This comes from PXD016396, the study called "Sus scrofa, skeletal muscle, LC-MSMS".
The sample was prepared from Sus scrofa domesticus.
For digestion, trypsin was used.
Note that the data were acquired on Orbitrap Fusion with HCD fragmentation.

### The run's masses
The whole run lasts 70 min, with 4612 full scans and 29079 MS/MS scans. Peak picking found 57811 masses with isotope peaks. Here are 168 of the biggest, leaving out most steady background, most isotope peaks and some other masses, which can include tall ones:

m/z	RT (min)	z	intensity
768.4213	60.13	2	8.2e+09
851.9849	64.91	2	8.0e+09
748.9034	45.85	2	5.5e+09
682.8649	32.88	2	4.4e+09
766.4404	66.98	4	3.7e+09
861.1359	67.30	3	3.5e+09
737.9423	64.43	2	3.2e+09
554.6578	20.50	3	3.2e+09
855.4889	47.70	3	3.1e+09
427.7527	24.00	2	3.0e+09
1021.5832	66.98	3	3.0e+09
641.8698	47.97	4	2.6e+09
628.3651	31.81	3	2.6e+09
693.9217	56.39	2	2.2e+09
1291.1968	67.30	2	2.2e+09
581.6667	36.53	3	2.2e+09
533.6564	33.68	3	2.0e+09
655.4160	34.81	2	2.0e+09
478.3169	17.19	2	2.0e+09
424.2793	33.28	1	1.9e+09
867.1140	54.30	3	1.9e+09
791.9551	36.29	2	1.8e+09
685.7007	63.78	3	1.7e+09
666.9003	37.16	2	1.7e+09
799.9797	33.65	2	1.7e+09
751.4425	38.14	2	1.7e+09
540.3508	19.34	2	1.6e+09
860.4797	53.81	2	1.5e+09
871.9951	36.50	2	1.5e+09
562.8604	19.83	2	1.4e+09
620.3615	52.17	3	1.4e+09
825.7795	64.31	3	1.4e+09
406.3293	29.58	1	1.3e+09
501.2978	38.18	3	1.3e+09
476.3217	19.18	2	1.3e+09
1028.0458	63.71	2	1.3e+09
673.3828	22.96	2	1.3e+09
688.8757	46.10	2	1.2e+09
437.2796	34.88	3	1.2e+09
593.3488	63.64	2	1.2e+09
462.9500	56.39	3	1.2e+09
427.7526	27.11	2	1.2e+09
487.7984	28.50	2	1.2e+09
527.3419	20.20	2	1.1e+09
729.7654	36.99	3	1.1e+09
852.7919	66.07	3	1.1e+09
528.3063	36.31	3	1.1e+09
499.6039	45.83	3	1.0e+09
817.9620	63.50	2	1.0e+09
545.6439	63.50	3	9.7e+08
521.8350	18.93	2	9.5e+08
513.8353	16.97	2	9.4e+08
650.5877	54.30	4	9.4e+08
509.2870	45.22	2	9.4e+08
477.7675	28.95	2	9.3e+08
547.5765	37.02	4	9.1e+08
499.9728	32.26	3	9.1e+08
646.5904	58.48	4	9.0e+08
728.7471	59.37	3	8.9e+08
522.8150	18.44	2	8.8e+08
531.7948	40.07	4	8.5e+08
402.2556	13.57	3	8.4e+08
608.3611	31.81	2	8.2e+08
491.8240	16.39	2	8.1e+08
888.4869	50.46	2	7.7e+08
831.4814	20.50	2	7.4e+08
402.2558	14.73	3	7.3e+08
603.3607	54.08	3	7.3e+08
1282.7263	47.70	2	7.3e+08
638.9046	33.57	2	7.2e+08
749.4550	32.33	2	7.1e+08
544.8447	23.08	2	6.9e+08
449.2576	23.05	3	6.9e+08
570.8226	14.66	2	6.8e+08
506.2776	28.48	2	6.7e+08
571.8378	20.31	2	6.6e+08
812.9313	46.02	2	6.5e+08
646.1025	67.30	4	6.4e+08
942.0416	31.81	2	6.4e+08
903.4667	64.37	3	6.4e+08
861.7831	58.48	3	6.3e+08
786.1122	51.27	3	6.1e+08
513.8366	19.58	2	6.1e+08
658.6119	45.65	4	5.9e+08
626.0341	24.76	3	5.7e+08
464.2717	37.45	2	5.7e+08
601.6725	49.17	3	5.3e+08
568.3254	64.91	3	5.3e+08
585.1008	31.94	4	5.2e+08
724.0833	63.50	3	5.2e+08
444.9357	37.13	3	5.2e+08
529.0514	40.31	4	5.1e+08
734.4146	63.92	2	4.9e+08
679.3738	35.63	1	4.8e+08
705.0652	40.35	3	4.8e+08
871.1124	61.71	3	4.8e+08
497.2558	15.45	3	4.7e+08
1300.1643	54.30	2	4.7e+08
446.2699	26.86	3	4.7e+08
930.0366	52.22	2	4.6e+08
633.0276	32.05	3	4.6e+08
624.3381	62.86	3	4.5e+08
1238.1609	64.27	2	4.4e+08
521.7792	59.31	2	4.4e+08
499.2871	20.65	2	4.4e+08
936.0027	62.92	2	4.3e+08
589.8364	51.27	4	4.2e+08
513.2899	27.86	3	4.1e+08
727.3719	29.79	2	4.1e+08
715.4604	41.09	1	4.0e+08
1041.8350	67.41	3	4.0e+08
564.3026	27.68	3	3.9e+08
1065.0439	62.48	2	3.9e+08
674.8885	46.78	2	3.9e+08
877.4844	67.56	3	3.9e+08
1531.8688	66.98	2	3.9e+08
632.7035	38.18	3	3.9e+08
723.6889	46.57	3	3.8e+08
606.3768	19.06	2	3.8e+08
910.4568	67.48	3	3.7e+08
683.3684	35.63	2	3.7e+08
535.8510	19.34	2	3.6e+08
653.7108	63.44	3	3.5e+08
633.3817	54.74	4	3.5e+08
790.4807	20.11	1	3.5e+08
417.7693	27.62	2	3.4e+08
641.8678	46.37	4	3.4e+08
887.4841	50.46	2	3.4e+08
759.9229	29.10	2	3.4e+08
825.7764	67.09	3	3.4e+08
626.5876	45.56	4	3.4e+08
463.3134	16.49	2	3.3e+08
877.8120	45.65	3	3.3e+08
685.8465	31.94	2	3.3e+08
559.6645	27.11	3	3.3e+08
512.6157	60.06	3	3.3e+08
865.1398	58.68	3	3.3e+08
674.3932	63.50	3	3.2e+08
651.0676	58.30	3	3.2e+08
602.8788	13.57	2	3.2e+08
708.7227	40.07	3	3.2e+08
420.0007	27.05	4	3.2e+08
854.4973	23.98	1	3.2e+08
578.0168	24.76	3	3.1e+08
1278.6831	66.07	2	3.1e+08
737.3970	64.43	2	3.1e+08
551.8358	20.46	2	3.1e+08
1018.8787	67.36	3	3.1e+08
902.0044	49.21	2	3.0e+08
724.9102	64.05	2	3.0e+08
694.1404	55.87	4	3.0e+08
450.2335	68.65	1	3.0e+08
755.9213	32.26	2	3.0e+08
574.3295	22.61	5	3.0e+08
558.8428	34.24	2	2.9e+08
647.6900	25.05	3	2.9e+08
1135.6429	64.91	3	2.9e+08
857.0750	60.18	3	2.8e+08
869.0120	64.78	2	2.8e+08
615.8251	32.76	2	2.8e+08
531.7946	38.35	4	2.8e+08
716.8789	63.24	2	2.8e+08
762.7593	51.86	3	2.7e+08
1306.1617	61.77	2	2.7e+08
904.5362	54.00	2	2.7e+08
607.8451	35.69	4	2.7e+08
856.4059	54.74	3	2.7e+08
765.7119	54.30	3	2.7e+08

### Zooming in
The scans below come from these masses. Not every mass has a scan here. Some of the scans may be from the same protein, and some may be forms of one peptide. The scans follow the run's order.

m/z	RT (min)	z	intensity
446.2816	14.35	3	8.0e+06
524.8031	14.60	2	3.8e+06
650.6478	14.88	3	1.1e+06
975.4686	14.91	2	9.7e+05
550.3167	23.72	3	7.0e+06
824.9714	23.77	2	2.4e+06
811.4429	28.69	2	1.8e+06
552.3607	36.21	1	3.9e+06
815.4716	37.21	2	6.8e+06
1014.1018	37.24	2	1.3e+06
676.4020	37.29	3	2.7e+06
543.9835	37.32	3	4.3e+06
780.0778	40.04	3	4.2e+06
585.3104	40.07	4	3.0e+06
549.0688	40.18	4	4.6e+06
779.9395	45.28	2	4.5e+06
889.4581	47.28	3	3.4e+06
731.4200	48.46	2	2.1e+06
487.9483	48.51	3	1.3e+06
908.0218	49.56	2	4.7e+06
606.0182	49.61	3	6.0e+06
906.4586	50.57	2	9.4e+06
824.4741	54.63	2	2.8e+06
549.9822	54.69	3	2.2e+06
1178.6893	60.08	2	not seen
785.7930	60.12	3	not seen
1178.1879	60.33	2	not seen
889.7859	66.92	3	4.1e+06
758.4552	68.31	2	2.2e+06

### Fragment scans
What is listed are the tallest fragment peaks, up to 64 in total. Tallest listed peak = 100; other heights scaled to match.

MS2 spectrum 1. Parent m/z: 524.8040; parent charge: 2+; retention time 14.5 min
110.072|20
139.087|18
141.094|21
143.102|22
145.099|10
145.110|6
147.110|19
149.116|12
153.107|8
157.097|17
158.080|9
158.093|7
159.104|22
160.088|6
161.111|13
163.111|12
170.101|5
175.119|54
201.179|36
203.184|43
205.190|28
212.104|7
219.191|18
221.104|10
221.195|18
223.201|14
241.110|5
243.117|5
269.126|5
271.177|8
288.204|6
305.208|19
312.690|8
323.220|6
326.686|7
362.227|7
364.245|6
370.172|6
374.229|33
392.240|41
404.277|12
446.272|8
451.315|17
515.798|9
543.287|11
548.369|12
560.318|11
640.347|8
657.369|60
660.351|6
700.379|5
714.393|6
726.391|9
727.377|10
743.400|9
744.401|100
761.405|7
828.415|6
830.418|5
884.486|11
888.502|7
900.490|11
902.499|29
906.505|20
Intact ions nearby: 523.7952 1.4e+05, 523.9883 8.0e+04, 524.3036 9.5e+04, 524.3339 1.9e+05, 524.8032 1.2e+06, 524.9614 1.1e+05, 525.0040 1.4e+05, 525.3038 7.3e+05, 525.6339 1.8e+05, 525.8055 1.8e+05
Peptide candidates: {"[+304.2054]-SPNGTIR": "confident"}
Protein: Isocitrate dehydrogenase [NADP], mitochondrial (IDH2, P33198)
Annotated peaks:
ion	m/z
y1	175.119
y2	288.204
y4	446.272
y5	560.318
y6	657.369
b1	392.240
b4	660.351
b5	761.405
y1-NH3	158.093
y2-NH3	271.177
y5-NH3	543.287
y6-NH3	640.347
b5-H2O	743.400
a1	364.245
precursor-H2O^2	515.798
int PNG	269.126
int PNGT	370.172

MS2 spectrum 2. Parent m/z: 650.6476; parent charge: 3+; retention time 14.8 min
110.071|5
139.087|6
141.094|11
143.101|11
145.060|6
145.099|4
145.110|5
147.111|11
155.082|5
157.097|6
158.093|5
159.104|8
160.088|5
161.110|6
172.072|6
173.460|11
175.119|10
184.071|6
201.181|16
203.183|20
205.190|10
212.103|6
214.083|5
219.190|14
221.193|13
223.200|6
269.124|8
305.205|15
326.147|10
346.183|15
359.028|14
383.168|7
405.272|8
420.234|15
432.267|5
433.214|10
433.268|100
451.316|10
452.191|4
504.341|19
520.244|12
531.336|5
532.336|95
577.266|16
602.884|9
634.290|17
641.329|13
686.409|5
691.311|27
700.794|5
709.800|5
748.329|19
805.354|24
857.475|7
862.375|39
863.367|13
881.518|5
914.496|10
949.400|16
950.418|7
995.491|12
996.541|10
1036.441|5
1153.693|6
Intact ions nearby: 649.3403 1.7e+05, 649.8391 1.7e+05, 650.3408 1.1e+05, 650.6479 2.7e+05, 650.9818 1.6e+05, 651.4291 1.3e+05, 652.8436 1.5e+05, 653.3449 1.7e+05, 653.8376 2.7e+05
Peptide candidates: {"[+304.2054]-QVPGGGGGSSGGGGGGSSGGGR": "confident"}
Protein: Signal recognition particle subunit SRP68 (SRP68, F1RW08)
Annotated peaks:
ion	m/z
y1	175.119
y4	346.183
y5	433.214
y6	520.244
y7	577.266
y8	634.290
y9	691.311
y10	748.329
y11	805.354
y12	862.375
y13	949.400
y14	1036.441
y20^2	709.800
b1	433.268
b2	532.336
b4	686.409
b7	857.475
b8	914.496
y1-NH3	158.093
y20-H2O^2	700.794
a1	405.272
a2	504.341
int GS	145.060
int PG	155.082
int GGG	172.072
int PGG	212.103
int PGGG	269.124
int PGGGG	326.147
int PGGGGG	383.168

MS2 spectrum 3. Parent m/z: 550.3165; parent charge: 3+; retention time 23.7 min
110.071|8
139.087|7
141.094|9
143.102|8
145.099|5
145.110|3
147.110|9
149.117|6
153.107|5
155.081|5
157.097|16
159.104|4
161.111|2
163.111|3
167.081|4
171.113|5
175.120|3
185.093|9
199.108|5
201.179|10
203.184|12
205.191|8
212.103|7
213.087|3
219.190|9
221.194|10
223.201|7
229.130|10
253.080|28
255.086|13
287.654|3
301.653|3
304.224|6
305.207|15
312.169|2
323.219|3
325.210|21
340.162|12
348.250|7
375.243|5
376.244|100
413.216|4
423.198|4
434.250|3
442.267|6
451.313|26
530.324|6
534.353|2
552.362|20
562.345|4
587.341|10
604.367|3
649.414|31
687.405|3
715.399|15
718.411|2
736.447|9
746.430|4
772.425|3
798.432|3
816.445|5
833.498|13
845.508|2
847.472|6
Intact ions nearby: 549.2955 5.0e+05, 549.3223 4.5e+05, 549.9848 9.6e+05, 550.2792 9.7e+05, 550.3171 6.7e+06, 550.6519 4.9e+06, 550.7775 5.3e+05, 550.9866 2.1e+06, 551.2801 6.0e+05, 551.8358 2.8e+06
Peptide candidates: {"[+304.2054]-APGGQTPSPTK[+304.2054]": "confident"}
Protein: Adenylyl cyclase-associated protein (CAP2, A0A4X1VN46)
Annotated peaks:
ion	m/z
y1	451.313
y2	552.362
y3	649.414
y3^2	325.210
y4	736.447
y5	833.498
b1	376.244
b3	530.324
b4	587.341
b5	715.399
b6	816.445
y2-H2O	534.353
b6-H2O	798.432
a1	348.250
a5	687.405
int PG	155.081
int PS-CO	157.097
int PS-H2O	167.081
int TP-CO	171.113
int PS	185.093
int TP	199.108
int PGG	212.103
int PGGQ	340.162

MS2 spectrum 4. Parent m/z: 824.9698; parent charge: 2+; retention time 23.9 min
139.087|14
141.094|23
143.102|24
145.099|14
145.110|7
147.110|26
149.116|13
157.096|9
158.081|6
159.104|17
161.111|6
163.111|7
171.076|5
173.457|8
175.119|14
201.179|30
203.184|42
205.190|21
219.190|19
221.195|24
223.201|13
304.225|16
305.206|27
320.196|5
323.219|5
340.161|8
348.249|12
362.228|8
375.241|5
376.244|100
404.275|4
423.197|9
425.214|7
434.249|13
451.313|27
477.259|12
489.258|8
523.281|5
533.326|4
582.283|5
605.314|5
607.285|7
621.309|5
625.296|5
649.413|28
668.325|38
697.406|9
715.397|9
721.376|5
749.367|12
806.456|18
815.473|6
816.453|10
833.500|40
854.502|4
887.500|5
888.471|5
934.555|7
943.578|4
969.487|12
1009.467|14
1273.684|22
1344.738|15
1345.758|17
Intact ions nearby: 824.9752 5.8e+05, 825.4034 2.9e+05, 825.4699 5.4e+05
The same neutral mass as scan 3, in a different charge state and at about the same time. Shared peaks include that scan's b1, b5, b6, y1, y3 and y5.
Peptide candidates: {"[+304.2054]-APGGQTPSPTK[+304.2054]": "confident"}
Protein: Adenylyl cyclase-associated protein (CAP2, A0A4X1VN46)
Annotated peaks:
ion	m/z
y1	451.313
y3	649.413
y5	833.500
y6	934.555
y10	1273.684
b1	376.244
b5	715.397
b6	816.453
y5-H2O	815.473
y7-NH3^2	523.281
b5-H2O	697.406
a1	348.249
int PGGQ	340.161

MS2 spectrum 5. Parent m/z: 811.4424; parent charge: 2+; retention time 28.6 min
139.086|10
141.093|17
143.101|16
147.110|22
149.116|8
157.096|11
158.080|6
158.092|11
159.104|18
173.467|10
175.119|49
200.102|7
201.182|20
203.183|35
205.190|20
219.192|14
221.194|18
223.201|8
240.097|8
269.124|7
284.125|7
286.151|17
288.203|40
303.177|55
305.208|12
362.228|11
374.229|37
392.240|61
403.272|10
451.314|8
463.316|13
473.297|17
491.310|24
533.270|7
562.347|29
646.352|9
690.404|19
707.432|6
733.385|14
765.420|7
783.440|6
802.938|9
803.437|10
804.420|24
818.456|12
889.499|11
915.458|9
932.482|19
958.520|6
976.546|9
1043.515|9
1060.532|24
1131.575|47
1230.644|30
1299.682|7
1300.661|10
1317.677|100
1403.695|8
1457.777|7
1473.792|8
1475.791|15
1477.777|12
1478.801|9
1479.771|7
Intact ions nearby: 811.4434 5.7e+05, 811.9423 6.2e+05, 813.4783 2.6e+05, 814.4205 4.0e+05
Peptide candidates: {"[+304.2054]-SVAQQASLTEQR": "confident"}
Protein: Rap1 GTPase-GDP dissociation stimulator 1 (A0A480UY13)
Annotated peaks:
ion	m/z
y1	175.119
y2	303.177
y4	533.270
y5	646.352
y6	733.385
y7	804.420
y8	932.482
y9	1060.532
y10	1131.575
y11	1230.644
b1	392.240
b2	491.310
b3	562.347
b4	690.404
b5	818.456
b6	889.499
b7	976.546
y1-NH3	158.092
y2-NH3	286.151
y8-NH3	915.458
y9-NH3	1043.515
b2-H2O	473.297
b7-H2O	958.520
a2	463.316
precursor-NH3^2	802.938
int AQ	200.102
precursor-NH3^2 13C	803.437

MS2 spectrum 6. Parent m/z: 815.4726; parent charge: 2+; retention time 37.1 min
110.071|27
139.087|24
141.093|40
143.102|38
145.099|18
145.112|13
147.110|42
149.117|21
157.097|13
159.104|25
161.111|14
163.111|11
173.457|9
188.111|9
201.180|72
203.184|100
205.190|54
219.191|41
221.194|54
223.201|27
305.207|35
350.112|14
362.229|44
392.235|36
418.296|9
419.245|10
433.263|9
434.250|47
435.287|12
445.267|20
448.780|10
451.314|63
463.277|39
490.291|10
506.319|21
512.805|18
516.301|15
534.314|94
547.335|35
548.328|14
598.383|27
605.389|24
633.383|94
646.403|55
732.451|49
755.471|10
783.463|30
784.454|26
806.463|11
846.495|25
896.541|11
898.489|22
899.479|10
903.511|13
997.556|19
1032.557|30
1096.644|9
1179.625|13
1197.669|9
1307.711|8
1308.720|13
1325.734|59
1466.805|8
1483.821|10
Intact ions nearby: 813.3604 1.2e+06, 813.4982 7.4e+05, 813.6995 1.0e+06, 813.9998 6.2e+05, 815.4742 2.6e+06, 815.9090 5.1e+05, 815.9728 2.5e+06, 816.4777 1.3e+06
Peptide candidates: {"[+304.2054]-GTAVVNGEFK[+304.2054]": "confident"}
Protein: Thioredoxin-dependent peroxide reductase, mitochondrial (PRDX3, A0A8D1EPU4)
Annotated peaks:
ion	m/z
y1	451.314
y2	598.383
y5	898.489
y6	997.556
b1	362.229
b2	463.277
b3	534.314
b4	633.383
b5	732.451
b6	846.495
b7	903.511
b8	1032.557
b9	1179.625
b2-H2O	445.267
b3-H2O	516.301
a2	435.287
a3	506.319
a4	605.389
precursor-H2O^2	806.463

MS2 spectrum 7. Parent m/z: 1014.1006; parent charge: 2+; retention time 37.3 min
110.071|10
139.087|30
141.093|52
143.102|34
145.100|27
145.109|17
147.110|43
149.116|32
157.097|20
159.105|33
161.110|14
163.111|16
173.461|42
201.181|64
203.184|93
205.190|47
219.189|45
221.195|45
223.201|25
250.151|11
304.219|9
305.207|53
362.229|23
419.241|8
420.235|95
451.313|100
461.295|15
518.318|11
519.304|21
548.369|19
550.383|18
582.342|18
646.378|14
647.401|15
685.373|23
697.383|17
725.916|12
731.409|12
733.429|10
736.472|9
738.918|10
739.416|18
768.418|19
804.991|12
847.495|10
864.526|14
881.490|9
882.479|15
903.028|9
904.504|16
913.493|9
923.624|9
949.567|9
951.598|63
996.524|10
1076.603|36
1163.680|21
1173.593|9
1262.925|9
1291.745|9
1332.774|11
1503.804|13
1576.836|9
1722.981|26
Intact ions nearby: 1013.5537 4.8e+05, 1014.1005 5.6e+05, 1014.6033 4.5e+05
Peptide candidates: {"[+304.2054]-DVK[+304.2054]PDQWVK[+304.2054]": "confident"}
Protein: Aminopeptidase (NPEPPS, A0A8D1IV89)
Annotated peaks:
ion	m/z
y1	451.313
y2	550.383
y3	736.472
y4	864.526
y6	1076.603
b1	420.235
b2	519.304
b3	951.598
b5	1163.680
b5^2	582.342
b6	1291.745
b6^2	646.378
b7^2	739.416
y4-NH3	847.495
a3	923.624

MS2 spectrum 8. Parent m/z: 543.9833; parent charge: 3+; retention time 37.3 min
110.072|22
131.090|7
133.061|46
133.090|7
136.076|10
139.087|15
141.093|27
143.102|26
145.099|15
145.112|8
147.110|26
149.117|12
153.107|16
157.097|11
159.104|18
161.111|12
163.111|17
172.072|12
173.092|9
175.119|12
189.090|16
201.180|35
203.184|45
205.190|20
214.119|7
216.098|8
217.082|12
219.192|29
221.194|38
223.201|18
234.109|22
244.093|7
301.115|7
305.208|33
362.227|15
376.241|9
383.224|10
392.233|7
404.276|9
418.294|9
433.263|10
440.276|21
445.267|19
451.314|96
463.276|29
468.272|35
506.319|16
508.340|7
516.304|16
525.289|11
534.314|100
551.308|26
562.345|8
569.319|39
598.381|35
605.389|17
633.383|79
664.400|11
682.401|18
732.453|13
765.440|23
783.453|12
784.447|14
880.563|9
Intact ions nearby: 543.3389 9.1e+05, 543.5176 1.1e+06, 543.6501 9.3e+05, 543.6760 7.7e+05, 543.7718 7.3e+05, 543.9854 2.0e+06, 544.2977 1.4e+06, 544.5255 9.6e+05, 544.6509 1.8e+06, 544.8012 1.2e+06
The same neutral mass as scan 6, in a different charge state and at about the same time. The peaks in common include that scan's b1, b2, b3, b4, b5, y1 and y2.
Peptide candidates: {"[+304.2054]-GTAVVNGEFK[+304.2054]": "confident"}
Protein: Thioredoxin-dependent peroxide reductase, mitochondrial (PRDX3, A0A8D1EPU4)
Annotated peaks:
ion	m/z
y1	451.314
y2	598.381
y4	784.447
b1	362.227
b2	463.276
b3	534.314
b4	633.383
b5	732.453
b2-H2O	445.267
b3-H2O	516.304
a3	506.319
a4	605.389
tag ion	305.208

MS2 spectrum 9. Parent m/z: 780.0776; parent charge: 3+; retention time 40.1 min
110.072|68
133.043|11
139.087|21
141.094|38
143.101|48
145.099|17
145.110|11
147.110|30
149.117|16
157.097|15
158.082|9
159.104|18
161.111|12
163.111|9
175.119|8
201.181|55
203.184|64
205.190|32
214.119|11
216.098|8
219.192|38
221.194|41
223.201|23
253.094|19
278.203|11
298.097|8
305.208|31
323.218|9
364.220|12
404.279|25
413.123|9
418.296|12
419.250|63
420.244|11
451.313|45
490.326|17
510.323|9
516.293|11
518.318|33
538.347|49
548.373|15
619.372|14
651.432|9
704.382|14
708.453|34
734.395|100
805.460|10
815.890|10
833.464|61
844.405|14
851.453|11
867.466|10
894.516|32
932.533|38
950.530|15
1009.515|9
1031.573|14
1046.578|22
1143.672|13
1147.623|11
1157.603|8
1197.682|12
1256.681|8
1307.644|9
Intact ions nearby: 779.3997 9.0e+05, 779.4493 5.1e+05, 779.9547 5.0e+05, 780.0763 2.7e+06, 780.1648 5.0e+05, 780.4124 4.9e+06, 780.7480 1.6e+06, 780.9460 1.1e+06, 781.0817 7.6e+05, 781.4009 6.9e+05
Peptide candidates: {"[+304.2054]-NVTDVVNTC[+57.0215]HDAGISK[+304.2054]": "confident"}
Protein: RNA-splicing ligase RtcB homolog (RTCB, Q19PY3)
Annotated peaks:
ion	m/z
y1	451.313
y2	538.347
y3	651.432
y4	708.453
y6	894.516
y7	1031.573
y7^2	516.293
b1	419.250
b2	518.318
b3	619.372
b4	734.395
b5	833.464
b6	932.533
b7	1046.578
b8	1147.623
b9	1307.644
b12^2	815.890
b13^2	844.405
a2	490.326
int VN	214.119
int NT	216.098
int HD	253.094
int C[+57.0215]H	298.097
int C[+57.0215]HD	413.123
immonium H	110.072
immonium C(cam)	133.043

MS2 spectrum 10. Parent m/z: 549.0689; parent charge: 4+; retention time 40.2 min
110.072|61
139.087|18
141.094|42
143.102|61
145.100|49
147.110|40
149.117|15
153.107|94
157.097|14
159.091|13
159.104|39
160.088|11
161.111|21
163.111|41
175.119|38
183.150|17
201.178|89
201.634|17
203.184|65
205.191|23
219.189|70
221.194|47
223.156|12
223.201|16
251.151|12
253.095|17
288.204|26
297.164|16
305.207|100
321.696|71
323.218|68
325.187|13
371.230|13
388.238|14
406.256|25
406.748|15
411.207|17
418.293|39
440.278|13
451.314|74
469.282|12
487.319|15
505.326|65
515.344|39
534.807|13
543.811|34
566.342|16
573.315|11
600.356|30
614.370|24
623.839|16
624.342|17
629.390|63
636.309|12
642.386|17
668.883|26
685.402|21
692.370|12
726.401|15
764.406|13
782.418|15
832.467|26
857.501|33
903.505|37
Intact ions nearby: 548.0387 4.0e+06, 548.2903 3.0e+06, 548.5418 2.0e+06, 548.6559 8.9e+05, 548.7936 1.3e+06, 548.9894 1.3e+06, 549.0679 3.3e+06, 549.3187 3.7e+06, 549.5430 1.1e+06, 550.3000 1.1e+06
Peptide candidates: unidentified

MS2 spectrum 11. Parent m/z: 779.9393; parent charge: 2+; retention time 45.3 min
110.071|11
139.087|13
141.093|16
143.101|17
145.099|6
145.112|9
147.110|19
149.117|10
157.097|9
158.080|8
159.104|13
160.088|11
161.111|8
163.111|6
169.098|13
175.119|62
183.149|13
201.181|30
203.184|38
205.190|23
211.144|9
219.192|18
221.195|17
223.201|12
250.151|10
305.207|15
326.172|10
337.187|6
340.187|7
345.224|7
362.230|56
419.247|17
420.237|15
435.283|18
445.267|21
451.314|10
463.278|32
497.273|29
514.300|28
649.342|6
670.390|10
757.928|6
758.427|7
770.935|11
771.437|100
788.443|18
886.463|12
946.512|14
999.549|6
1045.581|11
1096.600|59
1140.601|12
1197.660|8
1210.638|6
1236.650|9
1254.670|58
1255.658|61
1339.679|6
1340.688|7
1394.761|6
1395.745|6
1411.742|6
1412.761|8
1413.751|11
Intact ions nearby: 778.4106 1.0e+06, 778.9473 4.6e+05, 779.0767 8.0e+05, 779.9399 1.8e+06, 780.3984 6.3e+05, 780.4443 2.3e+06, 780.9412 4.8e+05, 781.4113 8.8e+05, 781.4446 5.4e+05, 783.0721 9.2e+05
Peptide candidates: {"[+304.2054]-GTPLDTGVPLER": "confident"}
Protein: Pyruvate carboxylase (A0A8D1FAS8)
Annotated peaks:
ion	m/z
y1	175.119
y4	514.300
y6	670.390
y7	771.437
y8	886.463
y9	999.549
y10	1096.600
y11	1197.660
b1	362.230
b2	463.278
b5	788.443
b7	946.512
b8	1045.581
y4-NH3	497.273
b2-H2O	445.267
a2	435.283
precursor-H2O^2	770.935
int GV	157.097
int PL-CO	183.149
int PL	211.144
int PLD	326.172
int PLE	340.187

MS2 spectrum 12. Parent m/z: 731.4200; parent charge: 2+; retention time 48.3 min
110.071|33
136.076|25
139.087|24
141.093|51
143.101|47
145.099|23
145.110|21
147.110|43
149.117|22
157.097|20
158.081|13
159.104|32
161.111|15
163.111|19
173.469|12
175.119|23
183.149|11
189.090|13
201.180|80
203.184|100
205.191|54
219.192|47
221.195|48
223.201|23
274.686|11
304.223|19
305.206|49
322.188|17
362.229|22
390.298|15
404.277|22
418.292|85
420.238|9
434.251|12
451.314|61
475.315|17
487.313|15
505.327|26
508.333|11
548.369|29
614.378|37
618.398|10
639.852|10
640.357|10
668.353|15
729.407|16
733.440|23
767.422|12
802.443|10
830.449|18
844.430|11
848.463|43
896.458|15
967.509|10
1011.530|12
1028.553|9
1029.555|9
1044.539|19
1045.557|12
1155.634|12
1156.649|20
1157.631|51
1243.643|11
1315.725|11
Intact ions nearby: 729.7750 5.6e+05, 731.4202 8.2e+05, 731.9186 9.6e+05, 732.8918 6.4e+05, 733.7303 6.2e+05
Peptide candidates: {"[+304.2054]-LSLDDYK[+304.2054]": "confident"}
Protein: Thioredoxin-dependent peroxide reductase, mitochondrial (PRDX3, A0A8D1EPU4)
Annotated peaks:
ion	m/z
y1	451.314
y2	614.378
y3	729.407
y4	844.430
y6	1044.539
b1	418.292
b2	505.327
b4	733.440
b5	848.463
b6	1011.530
b2-H2O	487.313
b5-H2O	830.449
a1	390.298
immonium Y	136.076

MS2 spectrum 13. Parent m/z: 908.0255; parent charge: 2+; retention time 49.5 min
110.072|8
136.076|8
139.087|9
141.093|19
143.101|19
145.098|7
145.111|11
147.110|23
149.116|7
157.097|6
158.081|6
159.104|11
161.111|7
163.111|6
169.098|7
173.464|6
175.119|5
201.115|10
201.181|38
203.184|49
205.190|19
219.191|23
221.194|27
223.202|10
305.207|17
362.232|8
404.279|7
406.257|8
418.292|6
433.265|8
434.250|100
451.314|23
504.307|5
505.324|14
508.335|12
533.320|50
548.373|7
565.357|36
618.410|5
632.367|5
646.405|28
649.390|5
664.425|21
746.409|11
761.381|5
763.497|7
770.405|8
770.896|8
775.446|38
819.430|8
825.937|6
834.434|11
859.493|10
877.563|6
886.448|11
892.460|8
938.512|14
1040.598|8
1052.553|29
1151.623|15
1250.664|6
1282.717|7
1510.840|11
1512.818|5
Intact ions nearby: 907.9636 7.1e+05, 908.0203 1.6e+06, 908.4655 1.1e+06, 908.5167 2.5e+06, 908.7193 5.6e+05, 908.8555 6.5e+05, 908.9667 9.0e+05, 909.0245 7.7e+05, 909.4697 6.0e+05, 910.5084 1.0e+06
Peptide candidates: {"[+304.2054]-EVLEYNVVGGK[+304.2054]": "confident"}
Protein: Farnesyl pyrophosphate synthase (A0A481DNJ7)
Annotated peaks:
ion	m/z
y1	451.314
y2	508.335
y3	565.357
y4	664.425
y5	763.497
y7	1040.598
y9	1282.717
b1	434.250
b2	533.320
b3	646.405
b4	775.446
b5	938.512
b6	1052.553
b7	1151.623
b8	1250.664
a1	406.257
a2	505.324
a3	618.410
int VG	157.097
immonium Y	136.076

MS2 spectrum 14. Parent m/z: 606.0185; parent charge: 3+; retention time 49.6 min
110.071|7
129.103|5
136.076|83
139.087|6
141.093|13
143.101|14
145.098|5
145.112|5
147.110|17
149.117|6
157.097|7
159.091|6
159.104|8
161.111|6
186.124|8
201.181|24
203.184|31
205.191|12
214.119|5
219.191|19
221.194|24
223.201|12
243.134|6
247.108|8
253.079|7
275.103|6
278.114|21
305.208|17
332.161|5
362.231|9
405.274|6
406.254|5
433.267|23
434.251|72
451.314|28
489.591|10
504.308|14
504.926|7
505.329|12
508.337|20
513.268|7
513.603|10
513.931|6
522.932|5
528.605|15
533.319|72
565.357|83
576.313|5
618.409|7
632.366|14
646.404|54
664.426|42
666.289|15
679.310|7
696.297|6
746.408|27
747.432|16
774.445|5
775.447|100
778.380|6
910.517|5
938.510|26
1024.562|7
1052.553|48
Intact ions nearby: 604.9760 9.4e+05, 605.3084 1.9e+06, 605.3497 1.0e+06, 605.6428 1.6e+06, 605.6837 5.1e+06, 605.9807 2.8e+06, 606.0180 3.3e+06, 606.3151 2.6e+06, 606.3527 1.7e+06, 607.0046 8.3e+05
Peptide candidates: {"[+304.2054]-EVLEYNVVGGK[+304.2054] at M+1": "confident"}
Protein: Farnesyl pyrophosphate synthase (A0A481DNJ7)
Annotated peaks:
ion	m/z
y1	451.314
y2	508.337
y3	565.357
y4	664.426
b1	434.251
b2	533.319
b3	646.404
b4	775.447
b5	938.510
b6	1052.553
y8-H2O^2	576.313
a1	406.254
a2	505.329
a3	618.409
a5	910.517
a6	1024.562
int VG-CO	129.103
int VG	157.097
int NV-CO	186.124
int NV	214.119
int LE	243.134
int YN	278.114
immonium Y	136.076

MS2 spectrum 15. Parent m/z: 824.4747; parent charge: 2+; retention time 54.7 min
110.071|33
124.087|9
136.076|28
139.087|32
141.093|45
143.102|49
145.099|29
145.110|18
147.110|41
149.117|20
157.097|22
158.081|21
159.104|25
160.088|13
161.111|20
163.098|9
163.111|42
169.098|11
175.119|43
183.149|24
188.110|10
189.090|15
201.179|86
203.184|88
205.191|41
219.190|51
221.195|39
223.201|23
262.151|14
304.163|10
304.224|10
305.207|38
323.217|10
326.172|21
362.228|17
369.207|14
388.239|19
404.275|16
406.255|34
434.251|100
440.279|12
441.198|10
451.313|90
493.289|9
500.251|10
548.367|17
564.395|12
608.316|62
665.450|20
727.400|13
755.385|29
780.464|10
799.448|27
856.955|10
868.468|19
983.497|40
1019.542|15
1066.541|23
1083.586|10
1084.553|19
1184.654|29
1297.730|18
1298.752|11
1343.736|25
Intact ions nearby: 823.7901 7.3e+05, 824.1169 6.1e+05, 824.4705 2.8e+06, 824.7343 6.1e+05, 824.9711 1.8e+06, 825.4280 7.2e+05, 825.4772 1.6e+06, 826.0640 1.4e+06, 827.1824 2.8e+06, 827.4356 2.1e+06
Peptide candidates: {"[+304.2054]-TSDFLDTIK[+304.2054]": "confident"}
Protein: Isocitrate dehydrogenase [NADP], mitochondrial (IDH2, P33198)
Annotated peaks:
ion	m/z
y1	451.313
y2	564.395
y3	665.450
y4	780.464
b1	406.255
b2	493.289
b3	608.316
b4	755.385
b5	868.468
b6	983.497
b7	1084.553
b7-H2O	1066.541

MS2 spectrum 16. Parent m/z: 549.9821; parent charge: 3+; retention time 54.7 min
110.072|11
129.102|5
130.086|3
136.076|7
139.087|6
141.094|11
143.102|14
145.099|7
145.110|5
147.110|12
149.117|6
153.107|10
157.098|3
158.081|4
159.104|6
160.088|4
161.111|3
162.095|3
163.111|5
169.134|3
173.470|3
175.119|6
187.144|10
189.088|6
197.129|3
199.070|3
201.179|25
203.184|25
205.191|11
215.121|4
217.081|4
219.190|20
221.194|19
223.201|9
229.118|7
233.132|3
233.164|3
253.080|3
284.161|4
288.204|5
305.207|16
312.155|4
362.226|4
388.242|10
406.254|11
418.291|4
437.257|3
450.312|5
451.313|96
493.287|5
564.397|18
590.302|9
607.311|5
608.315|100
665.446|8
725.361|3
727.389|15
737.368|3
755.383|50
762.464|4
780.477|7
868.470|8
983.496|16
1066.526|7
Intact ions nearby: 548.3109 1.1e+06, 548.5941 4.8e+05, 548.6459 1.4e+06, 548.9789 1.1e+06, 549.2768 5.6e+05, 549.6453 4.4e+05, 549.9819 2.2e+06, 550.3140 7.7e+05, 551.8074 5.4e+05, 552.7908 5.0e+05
Same neutral mass as scan 15, in a different charge state and at about the same time. Shared peaks include scan 15's b3, b4, b5, b6, y1, y2, y3 and y4.
Peptide candidates: {"[+304.2054]-TSDFLDTIK[+304.2054]": "confident"}
Protein: Isocitrate dehydrogenase [NADP], mitochondrial (IDH2, P33198)
Annotated peaks:
ion	m/z
y1	451.313
y2	564.397
y3	665.446
y4	780.477
b1	406.254
b2	493.287
b3	608.315
b4	755.383
b5	868.470
b6	983.496
y4-H2O	762.464
b3-H2O	590.302
b4-H2O	737.368
b7-H2O	1066.526
a4	727.389
int DT-CO	189.088
int DT-H2O	199.070
int DT	217.081
int LD	229.118

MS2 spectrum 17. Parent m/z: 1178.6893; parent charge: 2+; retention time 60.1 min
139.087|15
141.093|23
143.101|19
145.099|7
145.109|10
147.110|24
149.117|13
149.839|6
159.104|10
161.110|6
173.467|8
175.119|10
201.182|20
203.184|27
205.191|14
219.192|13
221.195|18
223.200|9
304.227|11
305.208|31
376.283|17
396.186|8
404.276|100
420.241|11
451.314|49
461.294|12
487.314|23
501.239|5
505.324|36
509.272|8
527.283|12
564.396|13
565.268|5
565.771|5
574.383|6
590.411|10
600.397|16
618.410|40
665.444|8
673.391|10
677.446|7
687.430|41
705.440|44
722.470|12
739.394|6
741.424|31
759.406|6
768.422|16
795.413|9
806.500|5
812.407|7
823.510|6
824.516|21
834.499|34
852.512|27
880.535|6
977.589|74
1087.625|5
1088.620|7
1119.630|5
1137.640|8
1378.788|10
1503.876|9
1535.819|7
Peptide candidates: {"[+304.2054]-VTLSFPSTLQPGTGTLK[+304.2054] at M+1": "confident"}
Protein: Aminopeptidase (NPEPPS, A0A8D1IV89)
Annotated peaks:
ion	m/z
y1	451.314
y2	564.396
y3	665.444
y4	722.470
y5	823.510
y6	880.535
y7	977.589
y12	1503.876
b1	404.276
b2	505.324
b3	618.410
b4	705.440
b5	852.512
b8	1137.640
b10	1378.788
y5-NH3	806.500
y8-H2O	1087.625
y8-NH3	1088.620
b2-H2O	487.314
b3-H2O	600.397
b4-H2O	687.430
b5-H2O	834.499
b8-H2O	1119.630
a1	376.283
a3	590.411
a4	677.446
a5	824.516
int PSTLQ	527.283

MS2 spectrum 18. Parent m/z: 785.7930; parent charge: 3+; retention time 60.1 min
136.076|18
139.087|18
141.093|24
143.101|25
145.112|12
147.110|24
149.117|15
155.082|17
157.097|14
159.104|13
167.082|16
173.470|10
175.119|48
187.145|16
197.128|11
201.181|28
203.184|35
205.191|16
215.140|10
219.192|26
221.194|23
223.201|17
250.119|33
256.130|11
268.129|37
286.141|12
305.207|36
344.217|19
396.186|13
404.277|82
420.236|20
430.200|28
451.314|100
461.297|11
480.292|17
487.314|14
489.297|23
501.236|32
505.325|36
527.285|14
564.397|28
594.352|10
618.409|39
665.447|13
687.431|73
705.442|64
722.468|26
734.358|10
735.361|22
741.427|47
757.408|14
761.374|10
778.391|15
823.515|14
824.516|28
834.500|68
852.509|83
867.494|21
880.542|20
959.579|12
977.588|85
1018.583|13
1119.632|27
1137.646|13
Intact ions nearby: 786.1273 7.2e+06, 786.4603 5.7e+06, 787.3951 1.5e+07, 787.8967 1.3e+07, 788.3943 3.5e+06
Peptide candidates: {"[+304.2054]-VTLSFPSTLQPGTGTLK[+304.2054]": "confident"}
Protein: Aminopeptidase (NPEPPS, A0A8D1IV89)
Annotated peaks:
ion	m/z
y1	451.314
y2	564.397
y3	665.447
y4	722.468
y5	823.515
y6	880.542
y7	977.588
y7^2	489.297
b1	404.277
b2	505.325
b3	618.409
b4	705.442
b5	852.509
b8	1137.646
y7-H2O	959.579
y7-H2O^2	480.292
b2-H2O	487.314
b4-H2O	687.431
b5-H2O	834.500
b7-H2O	1018.583
b8-H2O	1119.632
a5	824.516
int PG	155.082
int PGT	256.130
int PST-H2O	268.129
int PST	286.141

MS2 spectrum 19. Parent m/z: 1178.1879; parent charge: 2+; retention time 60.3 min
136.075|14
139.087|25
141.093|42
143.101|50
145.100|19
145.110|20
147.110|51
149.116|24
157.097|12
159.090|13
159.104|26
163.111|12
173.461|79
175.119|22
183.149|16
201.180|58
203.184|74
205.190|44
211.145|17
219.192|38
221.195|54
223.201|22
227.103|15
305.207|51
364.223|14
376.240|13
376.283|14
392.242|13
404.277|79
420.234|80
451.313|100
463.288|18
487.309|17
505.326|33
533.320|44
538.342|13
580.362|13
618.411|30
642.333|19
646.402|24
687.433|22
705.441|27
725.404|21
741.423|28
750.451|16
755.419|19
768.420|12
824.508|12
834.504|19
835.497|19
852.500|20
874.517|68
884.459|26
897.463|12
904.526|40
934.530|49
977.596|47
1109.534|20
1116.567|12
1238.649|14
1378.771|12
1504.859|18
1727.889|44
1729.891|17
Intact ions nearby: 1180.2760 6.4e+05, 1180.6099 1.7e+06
Same neutral mass as scan 18, in a different charge state and at about the same time. Shared peaks include scan 18's b1, b2, b3, b4, b5, y1 and y7.
Peptide candidates: {"[+304.2054]-VTLSFPSTLQPGTGTLK[+304.2054]": "fairly confident"}
Protein: Aminopeptidase (NPEPPS, A0A8D1IV89)
Annotated peaks:
ion	m/z
y1	451.313
y7	977.596
b1	404.277
b2	505.326
b3	618.411
b4	705.441
b5	852.500
b10	1378.771
b2-H2O	487.309
b4-H2O	687.433
b5-H2O	834.504
a1	376.283
a5	824.508

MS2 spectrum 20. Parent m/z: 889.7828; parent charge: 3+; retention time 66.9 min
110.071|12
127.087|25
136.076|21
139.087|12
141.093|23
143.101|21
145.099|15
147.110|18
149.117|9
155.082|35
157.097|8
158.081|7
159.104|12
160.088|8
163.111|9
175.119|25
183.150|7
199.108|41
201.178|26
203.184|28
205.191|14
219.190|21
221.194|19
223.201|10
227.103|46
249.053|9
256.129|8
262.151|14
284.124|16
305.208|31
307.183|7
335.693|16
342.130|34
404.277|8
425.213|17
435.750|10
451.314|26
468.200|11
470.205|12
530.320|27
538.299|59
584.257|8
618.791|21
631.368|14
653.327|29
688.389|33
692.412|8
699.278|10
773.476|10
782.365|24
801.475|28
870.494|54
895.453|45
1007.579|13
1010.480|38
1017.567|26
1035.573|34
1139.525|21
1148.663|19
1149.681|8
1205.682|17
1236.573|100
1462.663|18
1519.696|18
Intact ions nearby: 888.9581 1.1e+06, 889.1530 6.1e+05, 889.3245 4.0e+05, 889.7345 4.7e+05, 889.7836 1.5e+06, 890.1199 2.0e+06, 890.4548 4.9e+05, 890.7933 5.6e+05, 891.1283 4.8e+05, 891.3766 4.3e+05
Peptide candidates: {"[+304.2054]-PQTGLSFLGPEPEDLEDLYSR": "confident"}
Protein: 26S proteasome regulatory subunit 6B (PSMC4, A0A8D1JQW4)
Annotated peaks:
ion	m/z
y1	175.119
y2	262.151
y3	425.213
y4	538.299
y5	653.327
y6	782.365
y7	895.453
y8	1010.480
y9	1139.525
y10	1236.573
y10^2	618.791
y12	1462.663
y13	1519.696
b2	530.320
b3	631.368
b4	688.389
b5	801.475
b7	1035.573
b8	1148.663
b9	1205.682
b6-H2O	870.494
b7-H2O	1017.567
a5	773.476
a7	1007.579
int GP-CO	127.087
int GP	155.082
int PE-CO	199.108
int PE	227.103
int GPE	284.124
int PED	342.130
int PEDLE	584.257
int PEDLED	699.278
immonium Y	136.076

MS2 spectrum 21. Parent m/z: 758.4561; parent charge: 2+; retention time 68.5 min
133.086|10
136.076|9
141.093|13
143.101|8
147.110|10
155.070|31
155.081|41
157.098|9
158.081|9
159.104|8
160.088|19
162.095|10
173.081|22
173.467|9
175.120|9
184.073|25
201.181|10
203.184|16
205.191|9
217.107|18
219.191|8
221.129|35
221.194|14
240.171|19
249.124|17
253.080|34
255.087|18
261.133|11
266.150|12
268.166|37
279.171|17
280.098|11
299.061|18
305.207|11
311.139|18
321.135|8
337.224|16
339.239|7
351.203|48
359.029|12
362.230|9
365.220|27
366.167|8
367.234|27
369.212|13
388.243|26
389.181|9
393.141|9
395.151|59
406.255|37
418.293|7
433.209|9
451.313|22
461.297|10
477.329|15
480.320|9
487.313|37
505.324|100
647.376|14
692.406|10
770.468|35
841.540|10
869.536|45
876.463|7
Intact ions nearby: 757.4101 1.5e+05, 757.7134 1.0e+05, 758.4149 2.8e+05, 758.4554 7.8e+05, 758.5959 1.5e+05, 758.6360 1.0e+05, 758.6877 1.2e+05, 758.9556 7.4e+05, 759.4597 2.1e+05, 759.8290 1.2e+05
Peptide candidates: unknown

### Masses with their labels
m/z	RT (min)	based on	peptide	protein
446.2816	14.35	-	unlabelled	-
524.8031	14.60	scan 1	[+304.2054]-SPNGTIR	IDH2
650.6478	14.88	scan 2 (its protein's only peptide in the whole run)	[+304.2054]-QVPGGGGGSSGGGGGGSSGGGR	SRP68 (rests on one peptide)
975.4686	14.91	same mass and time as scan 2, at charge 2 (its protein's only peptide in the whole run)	[+304.2054]-QVPGGGGGSSGGGGGGSSGGGR	SRP68 (rests on one peptide)
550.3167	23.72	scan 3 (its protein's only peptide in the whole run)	[+304.2054]-APGGQTPSPTK[+304.2054]	CAP2 (rests on one peptide)
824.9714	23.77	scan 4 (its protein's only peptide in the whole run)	[+304.2054]-APGGQTPSPTK[+304.2054]	CAP2 (rests on one peptide)
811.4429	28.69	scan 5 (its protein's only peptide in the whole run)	[+304.2054]-SVAQQASLTEQR	Rap1 GTPase-GDP dissociation stimulator 1 (A0A480UY13) (rests on one peptide)
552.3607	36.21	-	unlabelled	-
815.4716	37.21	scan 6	[+304.2054]-GTAVVNGEFK[+304.2054]	PRDX3
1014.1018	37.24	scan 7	[+304.2054]-DVK[+304.2054]PDQWVK[+304.2054]	NPEPPS
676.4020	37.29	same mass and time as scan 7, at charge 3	[+304.2054]-DVK[+304.2054]PDQWVK[+304.2054]	NPEPPS
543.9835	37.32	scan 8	[+304.2054]-GTAVVNGEFK[+304.2054]	PRDX3
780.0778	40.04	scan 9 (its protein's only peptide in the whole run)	[+304.2054]-NVTDVVNTC[+57.0215]HDAGISK[+304.2054]	RTCB (rests on one peptide)
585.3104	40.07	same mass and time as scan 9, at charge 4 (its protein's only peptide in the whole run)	[+304.2054]-NVTDVVNTC[+57.0215]HDAGISK[+304.2054]	RTCB (rests on one peptide)
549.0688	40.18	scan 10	unlabelled	-
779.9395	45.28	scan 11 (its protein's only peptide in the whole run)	[+304.2054]-GTPLDTGVPLER	Pyruvate carboxylase (A0A8D1FAS8) (rests on one peptide)
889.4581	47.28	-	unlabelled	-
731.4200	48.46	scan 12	[+304.2054]-LSLDDYK[+304.2054]	PRDX3
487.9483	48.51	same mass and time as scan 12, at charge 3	[+304.2054]-LSLDDYK[+304.2054]	PRDX3
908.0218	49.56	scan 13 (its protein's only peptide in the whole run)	[+304.2054]-EVLEYNVVGGK[+304.2054]	Farnesyl pyrophosphate synthase (A0A481DNJ7) (rests on one peptide)
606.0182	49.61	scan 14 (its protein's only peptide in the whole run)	[+304.2054]-EVLEYNVVGGK[+304.2054] at M+1	Farnesyl pyrophosphate synthase (A0A481DNJ7) (rests on one peptide)
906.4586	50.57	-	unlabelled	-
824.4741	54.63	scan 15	[+304.2054]-TSDFLDTIK[+304.2054]	IDH2
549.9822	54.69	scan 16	[+304.2054]-TSDFLDTIK[+304.2054]	IDH2
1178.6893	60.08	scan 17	[+304.2054]-VTLSFPSTLQPGTGTLK[+304.2054] at M+1	NPEPPS
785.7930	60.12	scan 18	[+304.2054]-VTLSFPSTLQPGTGTLK[+304.2054]	NPEPPS
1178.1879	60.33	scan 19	[+304.2054]-VTLSFPSTLQPGTGTLK[+304.2054]	NPEPPS
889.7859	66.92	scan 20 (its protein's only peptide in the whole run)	[+304.2054]-PQTGLSFLGPEPEDLEDLYSR	PSMC4 (rests on one peptide)
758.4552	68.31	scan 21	unlabelled	-

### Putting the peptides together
- Scans 1, 15 and 16: 2 peptides of Isocitrate dehydrogenase [NADP], mitochondrial (IDH2, P33198). These scans cover residues 103-109 and 403-411 of its 421 residues.
- Scans 6, 8 and 12: 2 peptides of Thioredoxin-dependent peroxide reductase, mitochondrial (PRDX3, A0A8D1EPU4). These scans cover residues 80-89 and 91-97 of its 262 residues.
- Scans 7, 17, 18 and 19: 2 peptides of Aminopeptidase (NPEPPS, A0A8D1IV89). These scans cover residues 154-170 and 597-605 of its 944 residues.